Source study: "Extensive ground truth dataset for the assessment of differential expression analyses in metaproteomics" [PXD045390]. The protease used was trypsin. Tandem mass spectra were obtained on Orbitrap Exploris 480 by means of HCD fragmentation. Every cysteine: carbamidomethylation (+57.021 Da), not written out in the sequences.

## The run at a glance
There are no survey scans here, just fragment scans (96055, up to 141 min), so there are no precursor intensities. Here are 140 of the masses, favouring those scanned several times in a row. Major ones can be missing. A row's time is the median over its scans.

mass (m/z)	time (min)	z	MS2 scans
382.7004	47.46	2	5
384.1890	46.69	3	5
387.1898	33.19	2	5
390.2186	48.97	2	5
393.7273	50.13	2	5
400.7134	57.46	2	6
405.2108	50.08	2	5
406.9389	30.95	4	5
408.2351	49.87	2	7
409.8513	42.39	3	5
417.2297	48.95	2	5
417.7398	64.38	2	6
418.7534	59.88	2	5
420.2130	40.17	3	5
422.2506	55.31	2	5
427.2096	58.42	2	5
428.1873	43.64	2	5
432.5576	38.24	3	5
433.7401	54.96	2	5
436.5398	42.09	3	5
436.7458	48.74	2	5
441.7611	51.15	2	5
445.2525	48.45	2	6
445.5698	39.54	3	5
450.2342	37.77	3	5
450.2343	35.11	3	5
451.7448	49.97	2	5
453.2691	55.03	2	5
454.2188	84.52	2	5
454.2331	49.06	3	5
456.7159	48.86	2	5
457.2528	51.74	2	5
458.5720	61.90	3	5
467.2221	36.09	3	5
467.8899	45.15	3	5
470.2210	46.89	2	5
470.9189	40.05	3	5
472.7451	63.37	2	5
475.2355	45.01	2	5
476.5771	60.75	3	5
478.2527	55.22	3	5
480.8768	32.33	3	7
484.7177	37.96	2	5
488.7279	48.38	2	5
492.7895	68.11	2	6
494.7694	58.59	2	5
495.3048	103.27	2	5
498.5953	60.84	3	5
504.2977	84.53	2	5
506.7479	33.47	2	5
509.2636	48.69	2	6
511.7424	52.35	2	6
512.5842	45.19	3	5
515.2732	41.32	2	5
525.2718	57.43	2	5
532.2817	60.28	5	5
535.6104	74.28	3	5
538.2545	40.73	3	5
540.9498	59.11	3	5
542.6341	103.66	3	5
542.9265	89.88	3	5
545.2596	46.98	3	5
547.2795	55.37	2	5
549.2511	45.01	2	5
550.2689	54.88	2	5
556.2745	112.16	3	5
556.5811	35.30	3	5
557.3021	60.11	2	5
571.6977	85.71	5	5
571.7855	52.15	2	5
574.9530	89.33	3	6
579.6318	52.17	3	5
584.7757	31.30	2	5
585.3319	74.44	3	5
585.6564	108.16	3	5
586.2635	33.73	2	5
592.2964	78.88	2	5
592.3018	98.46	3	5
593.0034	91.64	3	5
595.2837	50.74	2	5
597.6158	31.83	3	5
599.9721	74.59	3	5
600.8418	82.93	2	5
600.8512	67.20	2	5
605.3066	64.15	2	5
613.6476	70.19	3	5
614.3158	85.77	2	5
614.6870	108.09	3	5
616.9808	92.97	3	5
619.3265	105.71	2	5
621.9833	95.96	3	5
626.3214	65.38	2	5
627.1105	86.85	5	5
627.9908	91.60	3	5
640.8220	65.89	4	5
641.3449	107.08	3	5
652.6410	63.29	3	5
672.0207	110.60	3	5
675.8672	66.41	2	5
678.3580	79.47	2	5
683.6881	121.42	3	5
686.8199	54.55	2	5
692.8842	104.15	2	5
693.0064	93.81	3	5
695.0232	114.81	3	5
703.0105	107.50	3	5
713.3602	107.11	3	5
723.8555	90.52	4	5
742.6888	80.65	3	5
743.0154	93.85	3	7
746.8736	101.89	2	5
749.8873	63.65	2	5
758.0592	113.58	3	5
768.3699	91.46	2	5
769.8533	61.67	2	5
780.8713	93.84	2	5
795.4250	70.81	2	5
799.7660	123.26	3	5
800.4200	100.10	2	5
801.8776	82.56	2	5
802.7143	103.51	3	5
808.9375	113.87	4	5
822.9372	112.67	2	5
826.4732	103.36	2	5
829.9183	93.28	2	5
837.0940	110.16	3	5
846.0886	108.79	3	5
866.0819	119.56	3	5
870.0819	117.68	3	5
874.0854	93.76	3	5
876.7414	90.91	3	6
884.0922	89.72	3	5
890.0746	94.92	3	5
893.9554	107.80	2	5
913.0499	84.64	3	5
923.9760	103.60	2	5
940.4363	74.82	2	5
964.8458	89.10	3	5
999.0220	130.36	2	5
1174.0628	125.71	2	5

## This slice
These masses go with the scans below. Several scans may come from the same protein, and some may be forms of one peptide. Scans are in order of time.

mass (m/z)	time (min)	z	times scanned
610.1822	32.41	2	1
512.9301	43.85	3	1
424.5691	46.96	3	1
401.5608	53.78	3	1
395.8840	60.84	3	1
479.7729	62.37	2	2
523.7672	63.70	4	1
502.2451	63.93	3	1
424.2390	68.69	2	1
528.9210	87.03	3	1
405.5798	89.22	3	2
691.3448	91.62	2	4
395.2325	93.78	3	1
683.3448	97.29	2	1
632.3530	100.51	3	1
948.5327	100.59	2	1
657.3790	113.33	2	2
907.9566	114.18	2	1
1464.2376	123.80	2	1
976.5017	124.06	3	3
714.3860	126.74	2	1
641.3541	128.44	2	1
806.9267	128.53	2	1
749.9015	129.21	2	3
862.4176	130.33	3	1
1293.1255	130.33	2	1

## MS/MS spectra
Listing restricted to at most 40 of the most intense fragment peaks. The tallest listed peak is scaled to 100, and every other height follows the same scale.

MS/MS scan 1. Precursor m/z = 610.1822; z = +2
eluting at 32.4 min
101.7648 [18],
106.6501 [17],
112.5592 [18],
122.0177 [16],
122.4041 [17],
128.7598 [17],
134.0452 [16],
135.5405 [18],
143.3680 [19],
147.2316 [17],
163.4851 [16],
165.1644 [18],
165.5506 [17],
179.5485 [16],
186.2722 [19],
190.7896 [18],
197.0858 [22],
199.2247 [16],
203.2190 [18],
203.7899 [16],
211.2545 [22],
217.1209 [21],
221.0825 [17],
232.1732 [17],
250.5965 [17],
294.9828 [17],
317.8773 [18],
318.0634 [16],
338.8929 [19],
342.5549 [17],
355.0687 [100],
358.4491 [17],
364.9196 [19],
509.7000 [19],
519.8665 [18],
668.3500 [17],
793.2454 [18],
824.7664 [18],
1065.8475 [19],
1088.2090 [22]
Call: none found

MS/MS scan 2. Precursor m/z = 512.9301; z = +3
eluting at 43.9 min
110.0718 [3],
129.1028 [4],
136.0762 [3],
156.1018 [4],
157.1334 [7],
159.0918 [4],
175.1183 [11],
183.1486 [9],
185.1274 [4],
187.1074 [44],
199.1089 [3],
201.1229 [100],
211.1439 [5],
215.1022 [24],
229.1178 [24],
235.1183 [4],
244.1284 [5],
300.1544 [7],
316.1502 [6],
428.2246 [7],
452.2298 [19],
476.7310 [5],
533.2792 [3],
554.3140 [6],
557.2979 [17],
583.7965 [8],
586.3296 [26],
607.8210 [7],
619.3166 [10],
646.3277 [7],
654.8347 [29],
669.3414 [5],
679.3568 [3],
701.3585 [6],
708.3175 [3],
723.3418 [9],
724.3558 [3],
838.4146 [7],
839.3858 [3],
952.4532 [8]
Call: DIAATINHDPEGKR
Confidence in the match: almost certain
Could also be: n/a
Source protein: Sulfoquinovosyl diacylglycerol (sqdB, Q1MC67, Rhizobium johnstonii)
Interpreted peaks: 201.1229 is a2, 654.8347 is y12++, 586.3296 is y5, 229.1178 is b2, 175.1183 is y1, 619.3166 is y11++, 952.4532 is y8, 583.7965 is y10++, 157.1334 is internal IA-CO, 300.1544 is b3, 838.4146 is y7, 646.3277 is y12-NH3++, 701.3585 is y6, 476.7310 is y8++, 244.1284 is internal AAT, 185.1274 is internal IA, 110.0718 is immonium H, 533.2792 is y9++

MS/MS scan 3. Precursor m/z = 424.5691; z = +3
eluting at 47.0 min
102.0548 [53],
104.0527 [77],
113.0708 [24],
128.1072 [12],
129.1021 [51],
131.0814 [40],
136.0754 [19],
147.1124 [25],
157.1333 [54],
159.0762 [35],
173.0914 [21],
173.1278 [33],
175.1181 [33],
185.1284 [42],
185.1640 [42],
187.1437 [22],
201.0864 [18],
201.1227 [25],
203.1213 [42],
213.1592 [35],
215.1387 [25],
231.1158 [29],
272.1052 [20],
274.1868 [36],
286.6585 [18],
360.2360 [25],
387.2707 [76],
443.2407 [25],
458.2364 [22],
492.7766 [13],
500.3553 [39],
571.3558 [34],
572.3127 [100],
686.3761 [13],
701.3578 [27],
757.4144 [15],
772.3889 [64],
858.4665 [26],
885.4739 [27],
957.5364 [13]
Call: KEAAENELIVR
Confidence in the match: almost certain
Could also be: n/a
Source protein: Sulfoquinovosyl diacylglycerol (sqdB, Q1MC67, Rhizobium johnstonii)
Interpreted peaks: 387.2707 is y3, 102.0548 is immonium E, 500.3553 is y4, 274.1868 is y2, 175.1181 is y1
Likely also present: GTMVLAEPDGRK, 3+, precursor 425.22. Ions: 147.1124 is y1, 159.0762 is b2, 360.2360 is y3, 572.3127 is y5, 701.3578 is y6, 772.3889 is y7, 885.4739 is y8

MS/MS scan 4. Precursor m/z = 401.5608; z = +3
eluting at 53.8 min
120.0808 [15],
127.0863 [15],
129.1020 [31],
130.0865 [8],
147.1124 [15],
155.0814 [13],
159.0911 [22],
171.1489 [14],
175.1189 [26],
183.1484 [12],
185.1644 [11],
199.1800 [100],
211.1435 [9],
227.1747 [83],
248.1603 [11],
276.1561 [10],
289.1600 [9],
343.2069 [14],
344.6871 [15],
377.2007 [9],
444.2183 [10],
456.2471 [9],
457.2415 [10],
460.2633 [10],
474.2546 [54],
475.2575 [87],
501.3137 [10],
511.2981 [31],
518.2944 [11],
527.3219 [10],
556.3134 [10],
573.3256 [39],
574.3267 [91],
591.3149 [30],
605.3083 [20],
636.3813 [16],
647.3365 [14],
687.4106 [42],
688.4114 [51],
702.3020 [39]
Call: SRVPAVSAWTK via the M+1 peak
Confidence in the match: about even
Could also be: n/a
Source protein: Sulfoquinovosyl diacylglycerol (sqdB, Q1MC67, Rhizobium johnstonii), if the peptide is right
Interpreted peaks: 511.2981 is b5, 129.1020 is y1-H2O, 159.0911 is immonium W, 147.1124 is y1, 343.2069 is b3, 248.1603 is y2, 130.0865 is y1-NH3

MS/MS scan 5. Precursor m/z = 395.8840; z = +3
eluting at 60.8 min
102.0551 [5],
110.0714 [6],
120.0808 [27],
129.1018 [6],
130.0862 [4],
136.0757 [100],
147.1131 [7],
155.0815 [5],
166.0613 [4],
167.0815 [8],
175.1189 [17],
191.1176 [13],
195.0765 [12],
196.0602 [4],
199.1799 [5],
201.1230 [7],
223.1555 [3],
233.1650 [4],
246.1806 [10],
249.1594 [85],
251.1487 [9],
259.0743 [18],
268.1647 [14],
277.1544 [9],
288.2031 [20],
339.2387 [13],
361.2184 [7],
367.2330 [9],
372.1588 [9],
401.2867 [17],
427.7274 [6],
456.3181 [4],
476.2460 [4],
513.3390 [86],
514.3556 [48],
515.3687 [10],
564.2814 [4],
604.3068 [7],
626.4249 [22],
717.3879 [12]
Call: AFIHIQDSVR
Confidence in the match: highly likely
Could also be: n/a
Source protein: Sulfoquinovosyl diacylglycerol (sqdB, Q1MC67, Rhizobium johnstonii)
Interpreted peaks: 120.0808 is immonium F, 175.1189 is y1, 191.1176 is a2, 717.3879 is y6, 361.2184 is y3, 604.3068 is y5, 427.7274 is y7++, 110.0714 is immonium H, 476.2460 is y4

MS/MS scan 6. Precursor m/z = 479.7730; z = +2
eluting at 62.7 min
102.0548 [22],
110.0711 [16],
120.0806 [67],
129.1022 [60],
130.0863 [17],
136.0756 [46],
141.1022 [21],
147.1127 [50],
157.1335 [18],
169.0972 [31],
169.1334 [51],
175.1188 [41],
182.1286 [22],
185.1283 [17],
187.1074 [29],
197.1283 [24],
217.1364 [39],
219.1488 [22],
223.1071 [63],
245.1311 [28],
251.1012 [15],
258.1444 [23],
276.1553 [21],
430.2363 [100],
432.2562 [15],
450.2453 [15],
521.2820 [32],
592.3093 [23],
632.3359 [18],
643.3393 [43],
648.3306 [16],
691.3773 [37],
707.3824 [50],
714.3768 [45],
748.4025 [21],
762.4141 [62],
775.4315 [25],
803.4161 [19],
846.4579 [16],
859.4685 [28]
Call: VPAVSAWTK
Confidence in the match: almost certain
Could also be: n/a
Source protein: Sulfoquinovosyl diacylglycerol (sqdB, Q1MC67, Rhizobium johnstonii)
Interpreted peaks: 430.2363 is y8++, 762.4141 is y7, 129.1022 is y1-H2O, 169.1334 is a2, 147.1127 is y1, 691.3773 is y6, 859.4685 is y8, 197.1283 is b2, 258.1444 is internal AVS, 592.3093 is y5, 130.0863 is y1-NH3

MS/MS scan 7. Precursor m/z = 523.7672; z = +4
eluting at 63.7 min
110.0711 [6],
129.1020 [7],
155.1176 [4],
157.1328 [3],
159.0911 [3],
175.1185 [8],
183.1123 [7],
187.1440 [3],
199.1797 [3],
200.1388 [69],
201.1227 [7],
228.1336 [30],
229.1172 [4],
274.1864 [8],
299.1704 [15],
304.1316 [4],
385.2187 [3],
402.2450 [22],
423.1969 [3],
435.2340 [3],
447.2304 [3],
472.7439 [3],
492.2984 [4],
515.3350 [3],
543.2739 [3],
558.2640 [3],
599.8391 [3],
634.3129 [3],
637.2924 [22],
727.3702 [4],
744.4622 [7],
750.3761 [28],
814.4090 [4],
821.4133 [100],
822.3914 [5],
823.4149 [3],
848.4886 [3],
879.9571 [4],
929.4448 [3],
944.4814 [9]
Call: ITDLHQGIVWGTHTEQTR
Confidence in the match: about even
Could also be: n/a
Source protein: Sulfoquinovosyl diacylglycerol (sqdB, Q1MC67, Rhizobium johnstonii), if the peptide is right
Interpreted peaks: 175.1185 is y1, 110.0711 is immonium H, 929.4448 is y8, 159.0911 is immonium W, 634.3129 is y5, 558.2640 is y9++, 187.1440 is a2

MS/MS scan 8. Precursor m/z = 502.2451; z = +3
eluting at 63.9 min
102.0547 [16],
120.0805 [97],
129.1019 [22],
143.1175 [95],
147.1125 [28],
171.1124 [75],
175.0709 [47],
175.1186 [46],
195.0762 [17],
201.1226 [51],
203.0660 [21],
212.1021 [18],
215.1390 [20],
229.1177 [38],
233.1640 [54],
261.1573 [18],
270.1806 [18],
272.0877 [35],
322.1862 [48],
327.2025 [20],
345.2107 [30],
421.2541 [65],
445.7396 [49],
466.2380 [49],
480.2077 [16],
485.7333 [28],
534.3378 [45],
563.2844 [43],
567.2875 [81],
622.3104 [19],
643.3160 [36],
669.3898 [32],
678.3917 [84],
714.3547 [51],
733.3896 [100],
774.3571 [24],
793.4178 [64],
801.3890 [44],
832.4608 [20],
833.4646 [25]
Call: VEIFNQMTETHR
Confidence in the match: highly likely
Could also be: n/a
Source protein: Sulfoquinovosyl diacylglycerol (sqdB, Q1MC67, Rhizobium johnstonii)
Interpreted peaks: 120.0805 is immonium F, 714.3547 is b6-NH3, 201.1226 is a2, 175.1186 is y1, 229.1177 is b2, 643.3160 is y5, 774.3571 is y6, 102.0547 is immonium E
Likely also present: GLVGIAM[Oxidation]PTK, 2+, precursor 501.79. Ions: 147.1125 is y1, 171.1124 is b2, 270.1806 is b3, 327.2025 is b4, 345.2107 is y3, 563.2844 is y5, 733.3896 is y7, 832.4608 is y8

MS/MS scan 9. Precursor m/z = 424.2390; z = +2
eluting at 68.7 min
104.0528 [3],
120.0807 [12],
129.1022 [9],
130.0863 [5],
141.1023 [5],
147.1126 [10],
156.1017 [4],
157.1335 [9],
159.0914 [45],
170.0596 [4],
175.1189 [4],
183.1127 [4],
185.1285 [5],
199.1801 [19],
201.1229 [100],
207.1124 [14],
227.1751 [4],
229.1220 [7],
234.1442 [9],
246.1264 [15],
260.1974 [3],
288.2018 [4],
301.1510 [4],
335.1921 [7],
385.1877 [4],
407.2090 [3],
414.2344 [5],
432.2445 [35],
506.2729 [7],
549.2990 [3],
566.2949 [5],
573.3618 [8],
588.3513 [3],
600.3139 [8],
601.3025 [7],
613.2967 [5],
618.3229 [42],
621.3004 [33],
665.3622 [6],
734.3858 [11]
Call: LLDVMTR
Confidence in the match: more likely than not
Could also be: n/a
Source protein: Succinoglycan biosynthesis protein (pssC, Q1MD36, Rhizobium johnstonii), if the peptide is right
Interpreted peaks: 621.3004 is y5, 199.1801 is a2, 734.3858 is y6, 506.2729 is y4, 175.1189 is y1, 227.1751 is b2, 407.2090 is y3, 104.0528 is immonium M

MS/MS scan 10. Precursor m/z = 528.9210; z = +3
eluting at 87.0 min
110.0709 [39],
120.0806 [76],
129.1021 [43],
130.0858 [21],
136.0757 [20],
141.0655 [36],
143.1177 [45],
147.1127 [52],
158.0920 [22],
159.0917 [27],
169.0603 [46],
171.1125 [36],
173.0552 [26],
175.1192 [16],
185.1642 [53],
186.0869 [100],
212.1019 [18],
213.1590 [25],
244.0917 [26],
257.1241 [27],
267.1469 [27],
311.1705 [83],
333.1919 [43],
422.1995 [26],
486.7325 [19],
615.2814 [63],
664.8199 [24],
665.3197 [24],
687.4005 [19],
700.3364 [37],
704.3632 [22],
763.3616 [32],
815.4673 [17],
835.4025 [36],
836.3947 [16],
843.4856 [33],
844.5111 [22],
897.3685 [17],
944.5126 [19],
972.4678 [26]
Call: ANAVDAAHMIEEWK
Confidence in the match: almost certain
Could also be: n/a
Source protein: DUF2170 family protein (pRL120087, Q1M516, Rhizobium johnstonii)
Interpreted peaks: 186.0869 is b2, 615.2814 is y10++, 147.1127 is y1, 169.0603 is b2-NH3, 143.1177 is internal AV-CO, 129.1021 is y1-H2O, 333.1919 is y2, 110.0709 is immonium H, 700.3364 is y12++, 171.1125 is internal AV, 835.4025 is y6, 257.1241 is b3, 159.0917 is immonium W, 972.4678 is y7, 665.3197 is y11++ isotope, 664.8199 is y11++, 704.3632 is y5, 158.0920 is a2, 130.0858 is y1-NH3, 486.7325 is y7++

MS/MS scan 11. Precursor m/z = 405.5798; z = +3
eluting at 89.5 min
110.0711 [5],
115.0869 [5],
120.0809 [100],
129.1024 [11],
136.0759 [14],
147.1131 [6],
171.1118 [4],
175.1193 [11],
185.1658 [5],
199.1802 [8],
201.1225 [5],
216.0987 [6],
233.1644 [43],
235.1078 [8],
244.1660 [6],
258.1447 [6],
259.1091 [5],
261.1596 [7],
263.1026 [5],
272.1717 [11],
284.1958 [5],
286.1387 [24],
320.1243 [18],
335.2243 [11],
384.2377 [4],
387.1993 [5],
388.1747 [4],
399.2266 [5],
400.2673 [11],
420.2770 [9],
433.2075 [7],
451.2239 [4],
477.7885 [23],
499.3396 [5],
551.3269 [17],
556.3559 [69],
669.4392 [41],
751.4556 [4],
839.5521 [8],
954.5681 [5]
Call: LFDGLLGVKPR
Confidence in the match: almost certain
Could also be: n/a
Source protein: Transmembrane protein (RL1028, Q1MKI0, Rhizobium johnstonii)
Interpreted peaks: 120.0809 is immonium F, 556.3559 is y5, 233.1644 is a2, 669.4392 is y6, 286.1387 is internal DGL, 477.7885 is y9++, 320.1243 is internal FDG, 551.3269 is y10++, 335.2243 is y6++, 400.2673 is y3, 175.1193 is y1, 272.1717 is y2, 420.2770 is y8++, 839.5521 is y8, 235.1078 is internal FD-CO, 433.2075 is b4, 261.1596 is b2, 263.1026 is internal FD, 954.5681 is y9, 399.2266 is internal DGLL, 499.3396 is y4, 284.1958 is internal GLL, 171.1118 is internal GL

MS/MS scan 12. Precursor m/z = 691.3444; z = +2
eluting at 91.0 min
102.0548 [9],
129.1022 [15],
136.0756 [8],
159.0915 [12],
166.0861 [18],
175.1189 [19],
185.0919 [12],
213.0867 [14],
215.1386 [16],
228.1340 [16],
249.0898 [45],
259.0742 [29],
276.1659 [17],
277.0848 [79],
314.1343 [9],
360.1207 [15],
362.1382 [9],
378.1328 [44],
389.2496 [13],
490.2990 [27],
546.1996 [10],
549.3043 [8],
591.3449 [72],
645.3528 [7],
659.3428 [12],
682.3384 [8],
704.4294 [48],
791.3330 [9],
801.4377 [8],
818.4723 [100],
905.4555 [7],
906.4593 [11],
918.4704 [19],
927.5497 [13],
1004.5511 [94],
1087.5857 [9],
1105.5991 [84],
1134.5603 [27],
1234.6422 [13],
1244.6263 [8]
Call: M[Oxidation]ETWNLTTLTR
Confidence in the match: almost certain
Could also be: n/a
Source protein: a variant or close relative of DUF2170 family protein (pRL120087, Q1M516, Rhizobium johnstonii)
Interpreted peaks: 818.4723 is y7, 1004.5511 is y8, 1105.5991 is y9, 277.0848 is b2, 591.3449 is y5, 704.4294 is y6, 249.0898 is a2, 378.1328 is b3, 259.0742 is b2-H2O, 490.2990 is y4, 175.1189 is y1, 276.1659 is y2, 228.1340 is internal NL, 215.1386 is internal LT, 360.1207 is b3-H2O, 213.0867 is b2-CH4SO, 389.2496 is y3, 1234.6422 is y10, 659.3428 is p-CH4SO++, 159.0915 is immonium W, 546.1996 is b4-H2O, 314.1343 is b3-CH4SO, 102.0548 is immonium E, 791.3330 is b6, 1087.5857 is y9-H2O, 682.3384 is p-H2O++

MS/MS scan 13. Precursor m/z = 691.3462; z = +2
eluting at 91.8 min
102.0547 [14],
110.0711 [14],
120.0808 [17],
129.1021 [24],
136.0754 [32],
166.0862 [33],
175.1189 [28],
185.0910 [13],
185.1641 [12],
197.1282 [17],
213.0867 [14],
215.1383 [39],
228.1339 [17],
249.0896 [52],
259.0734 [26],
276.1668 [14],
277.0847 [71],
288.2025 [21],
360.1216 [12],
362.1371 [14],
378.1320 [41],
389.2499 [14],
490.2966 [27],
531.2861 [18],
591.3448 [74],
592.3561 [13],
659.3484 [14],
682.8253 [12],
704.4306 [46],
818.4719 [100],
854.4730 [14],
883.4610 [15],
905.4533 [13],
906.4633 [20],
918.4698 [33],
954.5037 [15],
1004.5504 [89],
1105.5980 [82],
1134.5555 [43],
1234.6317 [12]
The same precursor as scan 12. The peaks in common include scan 12's y3, y4, y5, y6, y7, y8, y9 and y10.
Call: M[Oxidation]ETWNLTTLTR
Confidence in the match: almost certain
Could also be: n/a
Source protein: a variant or close relative of DUF2170 family protein (pRL120087, Q1M516, Rhizobium johnstonii)
Interpreted peaks: 818.4719 is y7, 1004.5504 is y8, 1105.5980 is y9, 591.3448 is y5, 277.0847 is b2, 249.0896 is a2, 704.4306 is y6, 378.1320 is b3, 215.1383 is internal LT, 175.1189 is y1, 490.2966 is y4, 259.0734 is b2-H2O, 228.1339 is internal NL, 197.1282 is internal LT-H2O, 276.1668 is y2, 213.0867 is b2-CH4SO, 102.0547 is immonium E, 389.2499 is y3, 360.1216 is b3-H2O, 1234.6317 is y10, 682.8253 is p-NH3++

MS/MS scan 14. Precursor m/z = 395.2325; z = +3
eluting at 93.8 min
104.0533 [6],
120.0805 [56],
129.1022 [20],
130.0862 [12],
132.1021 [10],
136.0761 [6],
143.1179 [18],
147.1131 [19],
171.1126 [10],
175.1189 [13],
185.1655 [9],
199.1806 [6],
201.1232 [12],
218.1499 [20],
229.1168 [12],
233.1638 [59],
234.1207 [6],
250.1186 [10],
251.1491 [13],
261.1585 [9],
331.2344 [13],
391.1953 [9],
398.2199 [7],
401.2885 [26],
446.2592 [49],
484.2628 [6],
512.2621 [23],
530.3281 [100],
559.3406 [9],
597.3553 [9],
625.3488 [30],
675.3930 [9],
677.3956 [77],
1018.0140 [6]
Call: IHFNLIDLAK
Confidence in the match: almost certain
Could also be: n/a
Source protein: Sulfoquinovosyl diacylglycerol (sqdB, Q1MC67, Rhizobium johnstonii)
Interpreted peaks: 120.0805 is immonium F, 446.2592 is y4, 625.3488 is b5, 512.2621 is b4, 218.1499 is y2, 129.1022 is y1-H2O, 147.1131 is y1, 331.2344 is y3, 251.1491 is b2, 201.1232 is y2-NH3, 130.0862 is y1-NH3, 597.3553 is a5, 559.3406 is y5, 398.2199 is b3

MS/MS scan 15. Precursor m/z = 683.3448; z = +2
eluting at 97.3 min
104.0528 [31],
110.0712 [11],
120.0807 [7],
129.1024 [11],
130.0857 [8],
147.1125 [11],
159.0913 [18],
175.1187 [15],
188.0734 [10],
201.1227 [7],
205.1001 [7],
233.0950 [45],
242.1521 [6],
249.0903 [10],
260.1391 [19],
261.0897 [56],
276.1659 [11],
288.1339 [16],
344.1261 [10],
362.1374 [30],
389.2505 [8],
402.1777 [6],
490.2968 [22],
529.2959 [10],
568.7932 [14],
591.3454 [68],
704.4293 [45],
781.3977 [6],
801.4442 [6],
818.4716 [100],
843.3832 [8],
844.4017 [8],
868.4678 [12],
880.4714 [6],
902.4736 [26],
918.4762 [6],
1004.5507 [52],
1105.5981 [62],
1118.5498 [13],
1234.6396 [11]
Relative to scan 12, this peptide measures about 16.00 Da lighter. The peaks in common include scan 12's y3, y4, y5, y6, y7, y8, y9 and y10. Moved by the same mass: that scan's b2 to 261.0897, b3 to 362.1374.
Call: METWNLTTLTR
Confidence in the match: almost certain
Could also be: n/a
Source protein: a variant or close relative of DUF2170 family protein (pRL120087, Q1M516, Rhizobium johnstonii)
Interpreted peaks: 818.4716 is y7, 591.3454 is y5, 1105.5981 is y9, 261.0897 is b2, 1004.5507 is y8, 233.0950 is a2, 704.4293 is y6, 104.0528 is immonium M, 362.1374 is b3, 490.2968 is y4, 260.1391 is internal TW-CO, 159.0913 is immonium W, 288.1339 is internal TW, 175.1187 is y1, 1234.6396 is y10, 276.1659 is y2, 344.1261 is b3-H2O, 389.2505 is y3, 402.1777 is internal TWN, 801.4442 is y7-NH3

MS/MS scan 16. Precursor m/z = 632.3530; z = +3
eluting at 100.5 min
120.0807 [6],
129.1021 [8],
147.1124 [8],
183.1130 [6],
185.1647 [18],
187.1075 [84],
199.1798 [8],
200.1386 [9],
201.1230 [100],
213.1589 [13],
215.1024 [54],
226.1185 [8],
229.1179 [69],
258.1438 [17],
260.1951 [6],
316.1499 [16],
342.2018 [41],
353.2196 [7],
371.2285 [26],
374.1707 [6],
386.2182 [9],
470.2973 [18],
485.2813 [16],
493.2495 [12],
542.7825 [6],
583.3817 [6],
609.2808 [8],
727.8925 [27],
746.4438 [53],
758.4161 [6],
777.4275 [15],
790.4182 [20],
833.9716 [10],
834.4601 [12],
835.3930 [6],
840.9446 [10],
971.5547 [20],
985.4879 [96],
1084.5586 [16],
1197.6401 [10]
Call: DILVSAVLVPCKDVPNR
Confidence in the match: almost certain
Could also be: n/a
Source protein: DUF2170 family protein (pRL120087, Q1M516, Rhizobium johnstonii)
Interpreted peaks: 201.1230 is a2, 985.4879 is y8, 187.1075 is internal VS, 229.1179 is b2, 215.1024 is internal DV, 342.2018 is b3, 727.8925 is y13++, 371.2285 is internal LVSA, 185.1647 is internal LV-CO, 258.1438 is internal VSA, 485.2813 is y4, 1084.5586 is y9, 777.4275 is y14++, 213.1589 is internal LV, 493.2495 is y8++, 1197.6401 is y10, 833.9716 is y15++, 386.2182 is y3, 542.7825 is y9++

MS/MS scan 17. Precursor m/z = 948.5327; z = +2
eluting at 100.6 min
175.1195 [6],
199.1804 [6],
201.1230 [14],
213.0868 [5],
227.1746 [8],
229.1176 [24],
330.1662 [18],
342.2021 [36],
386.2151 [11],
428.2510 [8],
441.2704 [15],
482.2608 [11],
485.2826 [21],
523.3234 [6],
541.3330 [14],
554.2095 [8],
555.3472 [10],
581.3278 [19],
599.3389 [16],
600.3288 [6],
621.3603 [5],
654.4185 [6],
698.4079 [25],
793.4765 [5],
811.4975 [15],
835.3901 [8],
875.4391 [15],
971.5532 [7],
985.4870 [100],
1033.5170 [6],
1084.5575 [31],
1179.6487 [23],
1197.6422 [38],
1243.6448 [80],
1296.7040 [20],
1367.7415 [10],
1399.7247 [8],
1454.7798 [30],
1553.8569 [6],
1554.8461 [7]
Call: DILVSAVLVPCKDVPNR via the M+1 peak
Confidence in the match: almost certain
Could also be: n/a
Source protein: DUF2170 family protein (pRL120087, Q1M516, Rhizobium johnstonii)
Interpreted peaks: 985.4870 is y8, 1197.6422 is y10, 342.2021 is b3, 1084.5575 is y9, 1454.7798 is y13, 698.4079 is b7, 229.1176 is b2, 485.2826 is y4, 1296.7040 is y11, 581.3278 is b6-H2O, 599.3389 is b6, 811.4975 is b8, 441.2704 is b4, 201.1230 is a2, 386.2151 is y3, 1367.7415 is y12, 227.1746 is internal IL, 175.1195 is y1, 1553.8569 is y14, 199.1804 is internal IL-CO, 793.4765 is b8-H2O

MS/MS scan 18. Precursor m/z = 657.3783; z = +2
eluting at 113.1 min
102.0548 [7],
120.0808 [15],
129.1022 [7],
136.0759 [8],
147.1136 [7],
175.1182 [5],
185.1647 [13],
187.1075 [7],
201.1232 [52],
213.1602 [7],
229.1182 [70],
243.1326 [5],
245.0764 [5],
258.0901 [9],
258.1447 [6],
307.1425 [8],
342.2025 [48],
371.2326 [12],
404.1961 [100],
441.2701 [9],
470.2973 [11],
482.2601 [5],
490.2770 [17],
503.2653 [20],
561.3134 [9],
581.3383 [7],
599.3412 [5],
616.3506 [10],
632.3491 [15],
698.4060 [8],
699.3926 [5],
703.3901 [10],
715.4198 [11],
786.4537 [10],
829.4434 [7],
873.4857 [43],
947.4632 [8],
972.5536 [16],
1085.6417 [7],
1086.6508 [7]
Against scan 16, this peptide measures about 581.30 Da lighter. The peaks in common include that scan's b2 and b3. Shifted by that mass: scan 16's y8 to 404.1961 (y3 here), y9 to 503.2653 (y4 here), y10 to 616.3506 (y5 here).
Call: DILVSAVLVPCK
Confidence in the match: almost certain
Could also be: n/a
Source protein: DUF2170 family protein (pRL120087, Q1M516, Rhizobium johnstonii)
Interpreted peaks: 404.1961 is y3, 229.1182 is b2, 201.1232 is a2, 342.2025 is b3, 873.4857 is y8, 503.2653 is y4, 972.5536 is y9, 185.1647 is internal LV-CO, 715.4198 is y6, 786.4537 is y7, 616.3506 is y5, 258.0901 is internal PC, 441.2701 is b4, 307.1425 is y2, 698.4060 is b7, 1086.6508 is y10 isotope, 129.1022 is y1-H2O, 213.1602 is internal LV, 147.1136 is y1, 1085.6417 is y10, 187.1075 is internal VS, 258.1447 is internal VSA, 599.3412 is b6
Likely also present: IELQQSPLLDEAAAPAFR, 3+, precursor 657.02. Ions: 175.1182 is y1, 243.1326 is b2, 490.2770 is y4, 561.3134 is y5, 632.3491 is y6, 703.3901 is y7, 947.4632 is y9

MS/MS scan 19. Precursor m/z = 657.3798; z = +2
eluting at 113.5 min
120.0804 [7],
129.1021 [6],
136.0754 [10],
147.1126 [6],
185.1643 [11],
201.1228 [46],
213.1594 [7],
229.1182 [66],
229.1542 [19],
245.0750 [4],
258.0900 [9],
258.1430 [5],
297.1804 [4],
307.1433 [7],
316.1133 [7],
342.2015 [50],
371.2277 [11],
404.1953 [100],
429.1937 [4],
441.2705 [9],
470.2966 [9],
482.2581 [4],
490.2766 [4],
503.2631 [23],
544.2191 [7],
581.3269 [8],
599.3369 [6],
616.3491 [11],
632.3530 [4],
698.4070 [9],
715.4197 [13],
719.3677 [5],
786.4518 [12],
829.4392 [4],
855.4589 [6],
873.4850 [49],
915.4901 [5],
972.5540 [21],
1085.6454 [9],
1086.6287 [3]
Same precursor as scan 18 and at about the same time. The peaks in common include that scan's y3, y4, y5, y6, y7, y8, y9 and y10.
Call: DILVSAVLVPCK
Confidence in the match: almost certain
Could also be: n/a
Source protein: DUF2170 family protein (pRL120087, Q1M516, Rhizobium johnstonii)
Interpreted peaks: 404.1953 is y3, 229.1182 is b2, 342.2015 is b3, 873.4850 is y8, 201.1228 is a2, 503.2631 is y4, 972.5540 is y9, 715.4197 is y6, 786.4518 is y7, 185.1643 is internal LV-CO, 616.3491 is y5, 371.2277 is internal LVSA, 698.4070 is b7, 258.0900 is internal PC, 1085.6454 is y10, 441.2705 is b4, 581.3269 is b6-H2O, 307.1433 is y2, 213.1594 is internal LV, 599.3369 is b6, 129.1021 is y1-H2O, 147.1126 is y1, 258.1430 is internal VSA

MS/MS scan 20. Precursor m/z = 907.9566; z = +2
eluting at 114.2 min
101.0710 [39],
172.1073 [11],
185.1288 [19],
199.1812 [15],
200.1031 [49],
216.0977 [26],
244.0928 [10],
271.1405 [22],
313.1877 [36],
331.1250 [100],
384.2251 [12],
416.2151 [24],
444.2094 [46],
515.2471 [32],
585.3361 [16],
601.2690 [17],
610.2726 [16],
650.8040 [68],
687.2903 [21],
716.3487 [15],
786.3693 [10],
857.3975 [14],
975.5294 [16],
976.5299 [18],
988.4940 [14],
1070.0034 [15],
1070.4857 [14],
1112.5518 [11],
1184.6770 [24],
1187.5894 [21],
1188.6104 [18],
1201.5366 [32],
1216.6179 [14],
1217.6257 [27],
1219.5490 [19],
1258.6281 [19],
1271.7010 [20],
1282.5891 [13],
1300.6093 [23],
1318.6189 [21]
Call: no confident match

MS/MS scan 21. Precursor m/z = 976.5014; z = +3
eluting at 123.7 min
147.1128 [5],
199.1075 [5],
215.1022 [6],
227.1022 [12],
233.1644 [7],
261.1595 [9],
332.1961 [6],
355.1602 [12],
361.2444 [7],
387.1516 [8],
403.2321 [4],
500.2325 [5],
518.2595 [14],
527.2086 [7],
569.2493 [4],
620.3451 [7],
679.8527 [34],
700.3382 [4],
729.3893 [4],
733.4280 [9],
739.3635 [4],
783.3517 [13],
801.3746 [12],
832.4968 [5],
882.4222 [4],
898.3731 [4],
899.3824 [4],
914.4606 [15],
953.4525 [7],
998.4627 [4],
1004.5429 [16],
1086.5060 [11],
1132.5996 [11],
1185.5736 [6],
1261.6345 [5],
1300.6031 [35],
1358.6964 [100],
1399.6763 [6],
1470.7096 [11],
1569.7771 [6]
Call: LFAADPDALGDVDVAVPEQGDVICVTLK
Confidence in the match: highly likely
Could also be: n/a
Source protein: DUF2170 family protein (pRL120087, Q1M516, Rhizobium johnstonii)
Interpreted peaks: 1358.6964 is y12, 1300.6031 is b13, 679.8527 is y12++, 1004.5429 is y9, 914.4606 is b9, 518.2595 is b5, 227.1022 is internal PE, 355.1602 is internal PEQ, 801.3746 is b8, 1086.5060 is b11, 1132.5996 is y10, 1470.7096 is b15, 733.4280 is y6, 261.1595 is b2, 387.1516 is internal GDVD, 361.2444 is y3, 620.3451 is y5, 233.1644 is a2, 527.2086 is internal PEQGD, 332.1961 is b3, 1399.6763 is b14, 1185.5736 is b12, 1569.7771 is b16, 215.1022 is internal DV, 199.1075 is internal PE-CO, 832.4968 is y7, 147.1128 is y1, 1261.6345 is y11, 403.2321 is b4, 729.3893 is y13++

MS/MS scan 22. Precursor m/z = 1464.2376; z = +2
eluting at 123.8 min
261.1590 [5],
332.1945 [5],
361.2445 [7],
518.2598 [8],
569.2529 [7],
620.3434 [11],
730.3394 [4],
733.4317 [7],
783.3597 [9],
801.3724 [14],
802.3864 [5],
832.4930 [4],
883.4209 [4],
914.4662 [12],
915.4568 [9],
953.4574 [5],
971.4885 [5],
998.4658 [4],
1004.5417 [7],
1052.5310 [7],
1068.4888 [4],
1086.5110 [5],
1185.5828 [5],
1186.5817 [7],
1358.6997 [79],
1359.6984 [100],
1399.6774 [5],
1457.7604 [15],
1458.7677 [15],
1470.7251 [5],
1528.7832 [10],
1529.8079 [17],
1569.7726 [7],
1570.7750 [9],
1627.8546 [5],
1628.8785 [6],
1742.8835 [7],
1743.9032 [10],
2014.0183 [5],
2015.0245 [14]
The same neutral mass as scan 21, in a different charge state and at about the same time. The peaks in common include scan 21's b15, b16, y3, y5, y6, y7, y9 and y12.
Call: LFAADPDALGDVDVAVPEQGDVICVTLK
Confidence in the match: almost certain
Could also be: n/a
Source protein: DUF2170 family protein (pRL120087, Q1M516, Rhizobium johnstonii)
Interpreted peaks: 1359.6984 is y12 isotope, 1358.6997 is y12, 1458.7677 is y13 isotope, 1457.7604 is y13, 801.3724 is b8, 914.4662 is b9, 620.3434 is y5, 1528.7832 is y14, 1570.7750 is b16 isotope, 783.3597 is b8-H2O, 518.2598 is b5, 1569.7726 is b16, 569.2529 is internal PDALGD, 361.2445 is y3, 1742.8835 is y16, 1186.5817 is b12 isotope, 1004.5417 is y9, 733.4317 is y6, 953.4574 is b10-H2O, 971.4885 is b10, 1185.5828 is b12, 261.1590 is b2, 1470.7251 is b15, 1086.5110 is b11, 1399.6774 is b14, 2014.0183 is y19, 1627.8546 is y15, 332.1945 is b3, 1068.4888 is b11-H2O, 832.4930 is y7, 730.3394 is b7

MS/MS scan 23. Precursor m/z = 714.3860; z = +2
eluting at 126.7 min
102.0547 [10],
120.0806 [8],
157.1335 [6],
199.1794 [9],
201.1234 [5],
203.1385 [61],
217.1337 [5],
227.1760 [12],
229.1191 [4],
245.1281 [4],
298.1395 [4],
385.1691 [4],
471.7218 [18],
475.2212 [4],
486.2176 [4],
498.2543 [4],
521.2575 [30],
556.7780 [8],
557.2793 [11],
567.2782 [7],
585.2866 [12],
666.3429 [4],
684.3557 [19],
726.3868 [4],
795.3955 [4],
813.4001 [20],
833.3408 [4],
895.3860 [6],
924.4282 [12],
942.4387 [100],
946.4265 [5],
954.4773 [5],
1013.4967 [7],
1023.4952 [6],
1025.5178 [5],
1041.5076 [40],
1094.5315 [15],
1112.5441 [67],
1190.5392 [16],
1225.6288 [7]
Call: SPAETVVEEVAILA
Confidence in the match: almost certain
Could also be: n/a
Source protein: DUF2170 family protein (pRL120087, Q1M516, Rhizobium johnstonii)
Interpreted peaks: 942.4387 is b9, 1112.5441 is b11, 203.1385 is y2, 1041.5076 is b10, 813.4001 is b8, 684.3557 is b7, 1094.5315 is b11-H2O, 585.2866 is b6, 227.1760 is internal IL, 924.4282 is b9-H2O, 102.0547 is immonium E, 199.1794 is internal IL-CO, 567.2782 is b6-H2O, 1225.6288 is b12, 1023.4952 is b10-H2O, 201.1234 is internal TV, 298.1395 is internal PAE, 486.2176 is b5, 229.1191 is internal VE, 498.2543 is internal PAETV, 385.1691 is b4, 666.3429 is b7-H2O

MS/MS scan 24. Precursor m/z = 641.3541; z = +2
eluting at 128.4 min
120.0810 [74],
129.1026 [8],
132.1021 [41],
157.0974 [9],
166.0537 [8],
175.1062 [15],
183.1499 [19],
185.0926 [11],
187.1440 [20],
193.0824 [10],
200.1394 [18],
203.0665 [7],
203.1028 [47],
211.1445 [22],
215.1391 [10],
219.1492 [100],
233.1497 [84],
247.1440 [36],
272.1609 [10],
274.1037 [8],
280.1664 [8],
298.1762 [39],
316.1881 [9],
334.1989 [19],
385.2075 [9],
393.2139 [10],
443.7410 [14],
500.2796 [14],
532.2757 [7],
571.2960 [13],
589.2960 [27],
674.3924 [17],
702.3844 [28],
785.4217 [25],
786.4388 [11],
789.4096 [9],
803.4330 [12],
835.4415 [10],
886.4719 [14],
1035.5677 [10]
Call: FVPLSSFGITTI
Confidence in the match: more likely than not
Could also be: n/a
Source protein: DUF2170 family protein (pRL120087, Q1M516, Rhizobium johnstonii), if the peptide is right
Interpreted peaks: 219.1492 is a2, 233.1497 is y2, 120.0810 is immonium F, 203.1028 is internal TT, 132.1021 is y1, 298.1762 is internal PLS, 247.1440 is b2, 589.2960 is internal PLSSFG, 211.1445 is internal PL, 334.1989 is y3, 183.1499 is internal PL-CO, 175.1062 is internal TT-CO, 185.0926 is internal TT-H2O, 1035.5677 is y10, 835.4415 is b8, 272.1609 is internal GIT, 215.1391 is y2-H2O, 385.2075 is internal PLSS, 316.1881 is y3-H2O, 280.1664 is internal PLS-H2O, 532.2757 is internal PLSSF

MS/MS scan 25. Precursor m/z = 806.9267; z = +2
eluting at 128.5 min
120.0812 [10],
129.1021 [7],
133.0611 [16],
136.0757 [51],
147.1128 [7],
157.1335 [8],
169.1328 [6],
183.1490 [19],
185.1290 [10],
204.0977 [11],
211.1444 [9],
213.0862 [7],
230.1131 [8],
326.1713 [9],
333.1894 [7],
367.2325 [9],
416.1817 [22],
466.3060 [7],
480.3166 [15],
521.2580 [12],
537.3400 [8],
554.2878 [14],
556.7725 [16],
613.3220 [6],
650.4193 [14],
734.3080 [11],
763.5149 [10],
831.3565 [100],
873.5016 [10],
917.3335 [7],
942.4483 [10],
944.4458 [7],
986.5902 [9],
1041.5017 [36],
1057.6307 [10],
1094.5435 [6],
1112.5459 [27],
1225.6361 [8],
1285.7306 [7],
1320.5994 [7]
Against scan 23, the neutral mass is about 185.08 Da heavier. The peaks in common include that scan's b9, b10, b11 and b12.
Call: SPAETVVEEVAILAAN
Confidence in the match: highly likely
Could also be: n/a
Source protein: DUF2170 family protein (pRL120087, Q1M516, Rhizobium johnstonii)
Interpreted peaks: 1041.5017 is b10, 1112.5459 is b11, 133.0611 is y1, 204.0977 is y2, 942.4483 is b9, 1225.6361 is b12, 1094.5435 is b11-H2O

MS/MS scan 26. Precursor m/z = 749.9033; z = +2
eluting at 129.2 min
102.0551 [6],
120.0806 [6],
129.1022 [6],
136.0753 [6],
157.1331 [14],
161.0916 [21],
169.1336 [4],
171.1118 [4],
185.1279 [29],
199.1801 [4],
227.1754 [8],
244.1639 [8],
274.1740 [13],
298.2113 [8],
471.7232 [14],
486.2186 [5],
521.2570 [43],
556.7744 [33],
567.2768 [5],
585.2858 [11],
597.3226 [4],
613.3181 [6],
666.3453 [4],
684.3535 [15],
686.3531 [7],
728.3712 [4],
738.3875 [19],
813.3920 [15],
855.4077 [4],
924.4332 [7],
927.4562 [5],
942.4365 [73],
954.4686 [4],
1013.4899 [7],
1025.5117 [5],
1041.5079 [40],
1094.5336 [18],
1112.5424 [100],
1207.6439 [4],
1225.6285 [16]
Relative to scan 23, the neutral mass is about 71.03 Da heavier. Shared peaks include scan 23's b5, b6, b7, b8, b9, b10, b11 and b12. Shifted by that mass: that scan's y2 to 274.1740 (y3 here).
Call: SPAETVVEEVAILAA
Confidence in the match: almost certain
Could also be: n/a
Source protein: DUF2170 family protein (pRL120087, Q1M516, Rhizobium johnstonii)
Interpreted peaks: 1112.5424 is b11, 942.4365 is b9, 1041.5079 is b10, 185.1279 is internal AI, 161.0916 is y2, 1094.5336 is b11-H2O, 1225.6285 is b12, 684.3535 is b7, 813.3920 is b8, 157.1331 is internal AI-CO, 274.1740 is y3, 585.2858 is b6, 298.2113 is internal AIL, 227.1754 is internal IL, 924.4332 is b9-H2O, 102.0551 is immonium E, 567.2768 is b6-H2O, 486.2186 is b5, 199.1801 is internal IL-CO, 666.3453 is b7-H2O, 597.3226 is internal PAETVV, 171.1118 is internal VA

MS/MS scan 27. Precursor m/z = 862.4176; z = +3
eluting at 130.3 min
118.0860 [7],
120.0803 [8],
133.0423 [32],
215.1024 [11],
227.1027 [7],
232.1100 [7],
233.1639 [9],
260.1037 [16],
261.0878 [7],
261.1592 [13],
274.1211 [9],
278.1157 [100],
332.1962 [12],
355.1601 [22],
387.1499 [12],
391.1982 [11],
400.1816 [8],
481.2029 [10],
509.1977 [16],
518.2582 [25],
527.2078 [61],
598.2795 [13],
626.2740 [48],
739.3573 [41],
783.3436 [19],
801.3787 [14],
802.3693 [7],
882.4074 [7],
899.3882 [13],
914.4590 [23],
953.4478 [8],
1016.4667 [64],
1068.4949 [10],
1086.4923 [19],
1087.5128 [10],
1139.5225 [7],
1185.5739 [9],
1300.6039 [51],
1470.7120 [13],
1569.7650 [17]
Against scan 22, the neutral mass is about 342.23 Da lighter. Shared peaks include scan 22's b2, b3, b5, b8, b9, b12, b15 and b16. Shifted by that mass: scan 22's y5 to 278.1157 (y2 here), y6 to 391.1982 (y3 here), y12 to 1016.4667 (y9 here).
Call: LFAADPDALGDVDVAVPEQGDVICV
Confidence in the match: almost certain
Could also be: n/a
Source protein: DUF2170 family protein (pRL120087, Q1M516, Rhizobium johnstonii)
Interpreted peaks: 278.1157 is y2, 1016.4667 is y9, 527.2078 is internal PEQGD, 1300.6039 is b13, 626.2740 is internal PEQGDV, 133.0423 is immonium C(cam), 518.2582 is b5, 914.4590 is b9, 355.1601 is internal PEQ, 1569.7650 is b16, 260.1037 is y2-H2O, 801.3787 is b8, 261.1592 is b2, 1470.7120 is b15, 387.1499 is internal GDVD, 332.1962 is b3, 391.1982 is y3, 215.1024 is internal DV, 1068.4949 is b11-H2O, 233.1639 is a2, 274.1211 is internal IC, 1185.5739 is b12, 120.0803 is immonium F, 400.1816 is internal QGDV, 227.1027 is internal PE, 118.0860 is y1

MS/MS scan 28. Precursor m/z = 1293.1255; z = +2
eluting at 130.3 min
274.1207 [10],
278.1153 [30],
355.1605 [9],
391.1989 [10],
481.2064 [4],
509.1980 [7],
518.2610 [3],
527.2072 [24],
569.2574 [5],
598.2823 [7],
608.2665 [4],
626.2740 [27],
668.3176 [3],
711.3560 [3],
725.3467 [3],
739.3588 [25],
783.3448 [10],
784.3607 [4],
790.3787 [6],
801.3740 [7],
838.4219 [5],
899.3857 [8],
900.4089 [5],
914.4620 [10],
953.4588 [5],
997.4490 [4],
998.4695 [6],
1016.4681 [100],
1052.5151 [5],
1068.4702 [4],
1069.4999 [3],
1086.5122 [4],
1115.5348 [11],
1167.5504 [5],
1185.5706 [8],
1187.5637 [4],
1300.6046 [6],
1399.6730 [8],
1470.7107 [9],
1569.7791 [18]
Same neutral mass as scan 27, at another charge and at about the same time. Shared peaks include scan 27's b9, b12, b13, b15, b16, y2, y3 and y9.
Call: LFAADPDALGDVDVAVPEQGDVICV
Confidence in the match: almost certain
Could also be: n/a
Source protein: DUF2170 family protein (pRL120087, Q1M516, Rhizobium johnstonii)
Interpreted peaks: 1016.4681 is y9, 278.1153 is y2, 626.2740 is internal PEQGDV, 527.2072 is internal PEQGD, 1569.7791 is b16, 1115.5348 is y10, 274.1207 is internal IC, 914.4620 is b9, 391.1989 is y3, 1470.7107 is b15, 355.1605 is internal PEQ, 1399.6730 is b14, 1185.5706 is b12, 801.3740 is b8, 998.4695 is y9-H2O, 1300.6046 is b13, 790.3787 is y7, 1167.5504 is b12-H2O, 569.2574 is internal PDALGD, 953.4588 is b10-H2O, 1086.5122 is b11, 518.2610 is b5

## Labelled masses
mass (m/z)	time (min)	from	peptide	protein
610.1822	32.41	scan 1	not assigned	-
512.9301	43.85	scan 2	DIAATINHDPEGKR	sqdB
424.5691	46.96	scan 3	KEAAENELIVR	sqdB
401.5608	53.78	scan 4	SRVPAVSAWTK via the M+1 peak (uncertain)	sqdB, if the peptide is right
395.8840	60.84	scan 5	AFIHIQDSVR	sqdB
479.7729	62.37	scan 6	VPAVSAWTK	sqdB
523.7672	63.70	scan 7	ITDLHQGIVWGTHTEQTR (uncertain)	sqdB, if the peptide is right
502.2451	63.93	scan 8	VEIFNQMTETHR	sqdB
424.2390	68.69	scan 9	LLDVMTR (uncertain)	pssC, if the peptide is right
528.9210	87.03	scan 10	ANAVDAAHMIEEWK	DUF2170 family protein (Q1M516)
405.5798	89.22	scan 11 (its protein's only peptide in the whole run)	LFDGLLGVKPR	Transmembrane protein (Q1MKI0) (rests on one peptide)
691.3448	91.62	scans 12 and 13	M[Oxidation]ETWNLTTLTR	a variant or close relative of DUF2170 family protein (Q1M516)
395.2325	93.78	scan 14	IHFNLIDLAK	sqdB
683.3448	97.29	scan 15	METWNLTTLTR	a variant or close relative of DUF2170 family protein (Q1M516)
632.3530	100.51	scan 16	DILVSAVLVPCKDVPNR	DUF2170 family protein (Q1M516)
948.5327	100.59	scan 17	DILVSAVLVPCKDVPNR via the M+1 peak	DUF2170 family protein (Q1M516)
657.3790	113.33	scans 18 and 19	DILVSAVLVPCK	DUF2170 family protein (Q1M516)
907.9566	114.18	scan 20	not assigned	-
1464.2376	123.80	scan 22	LFAADPDALGDVDVAVPEQGDVICVTLK	DUF2170 family protein (Q1M516)
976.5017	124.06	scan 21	LFAADPDALGDVDVAVPEQGDVICVTLK	DUF2170 family protein (Q1M516)
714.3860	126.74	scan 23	SPAETVVEEVAILA	DUF2170 family protein (Q1M516)
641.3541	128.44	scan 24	FVPLSSFGITTI (uncertain)	DUF2170 family protein (Q1M516), if the peptide is right
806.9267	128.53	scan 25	SPAETVVEEVAILAAN	DUF2170 family protein (Q1M516)
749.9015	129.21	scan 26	SPAETVVEEVAILAA	DUF2170 family protein (Q1M516)
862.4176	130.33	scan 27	LFAADPDALGDVDVAVPEQGDVICV	DUF2170 family protein (Q1M516)
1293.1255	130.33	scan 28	LFAADPDALGDVDVAVPEQGDVICV	DUF2170 family protein (Q1M516)

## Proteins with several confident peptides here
- Scans 2, 3, 5, 6, 8 and 14: 6 peptides of Sulfoquinovosyl diacylglycerol (sqdB, Q1MC67, Rhizobium johnstonii). These scans cover residues 68-77, 271-280, 296-307, 331-341 and 379-401 of its 406 residues. Scans 4 and 7 may belong here too.
- Scans 10, 12, 13, 15, 16, 17, 18, 19, 21, 22, 23, 25, 26, 27 and 28: 9 peptides of DUF2170 family protein (pRL120087, Q1M516, Rhizobium johnstonii) or of its close relatives. Scan 24 may belong here too.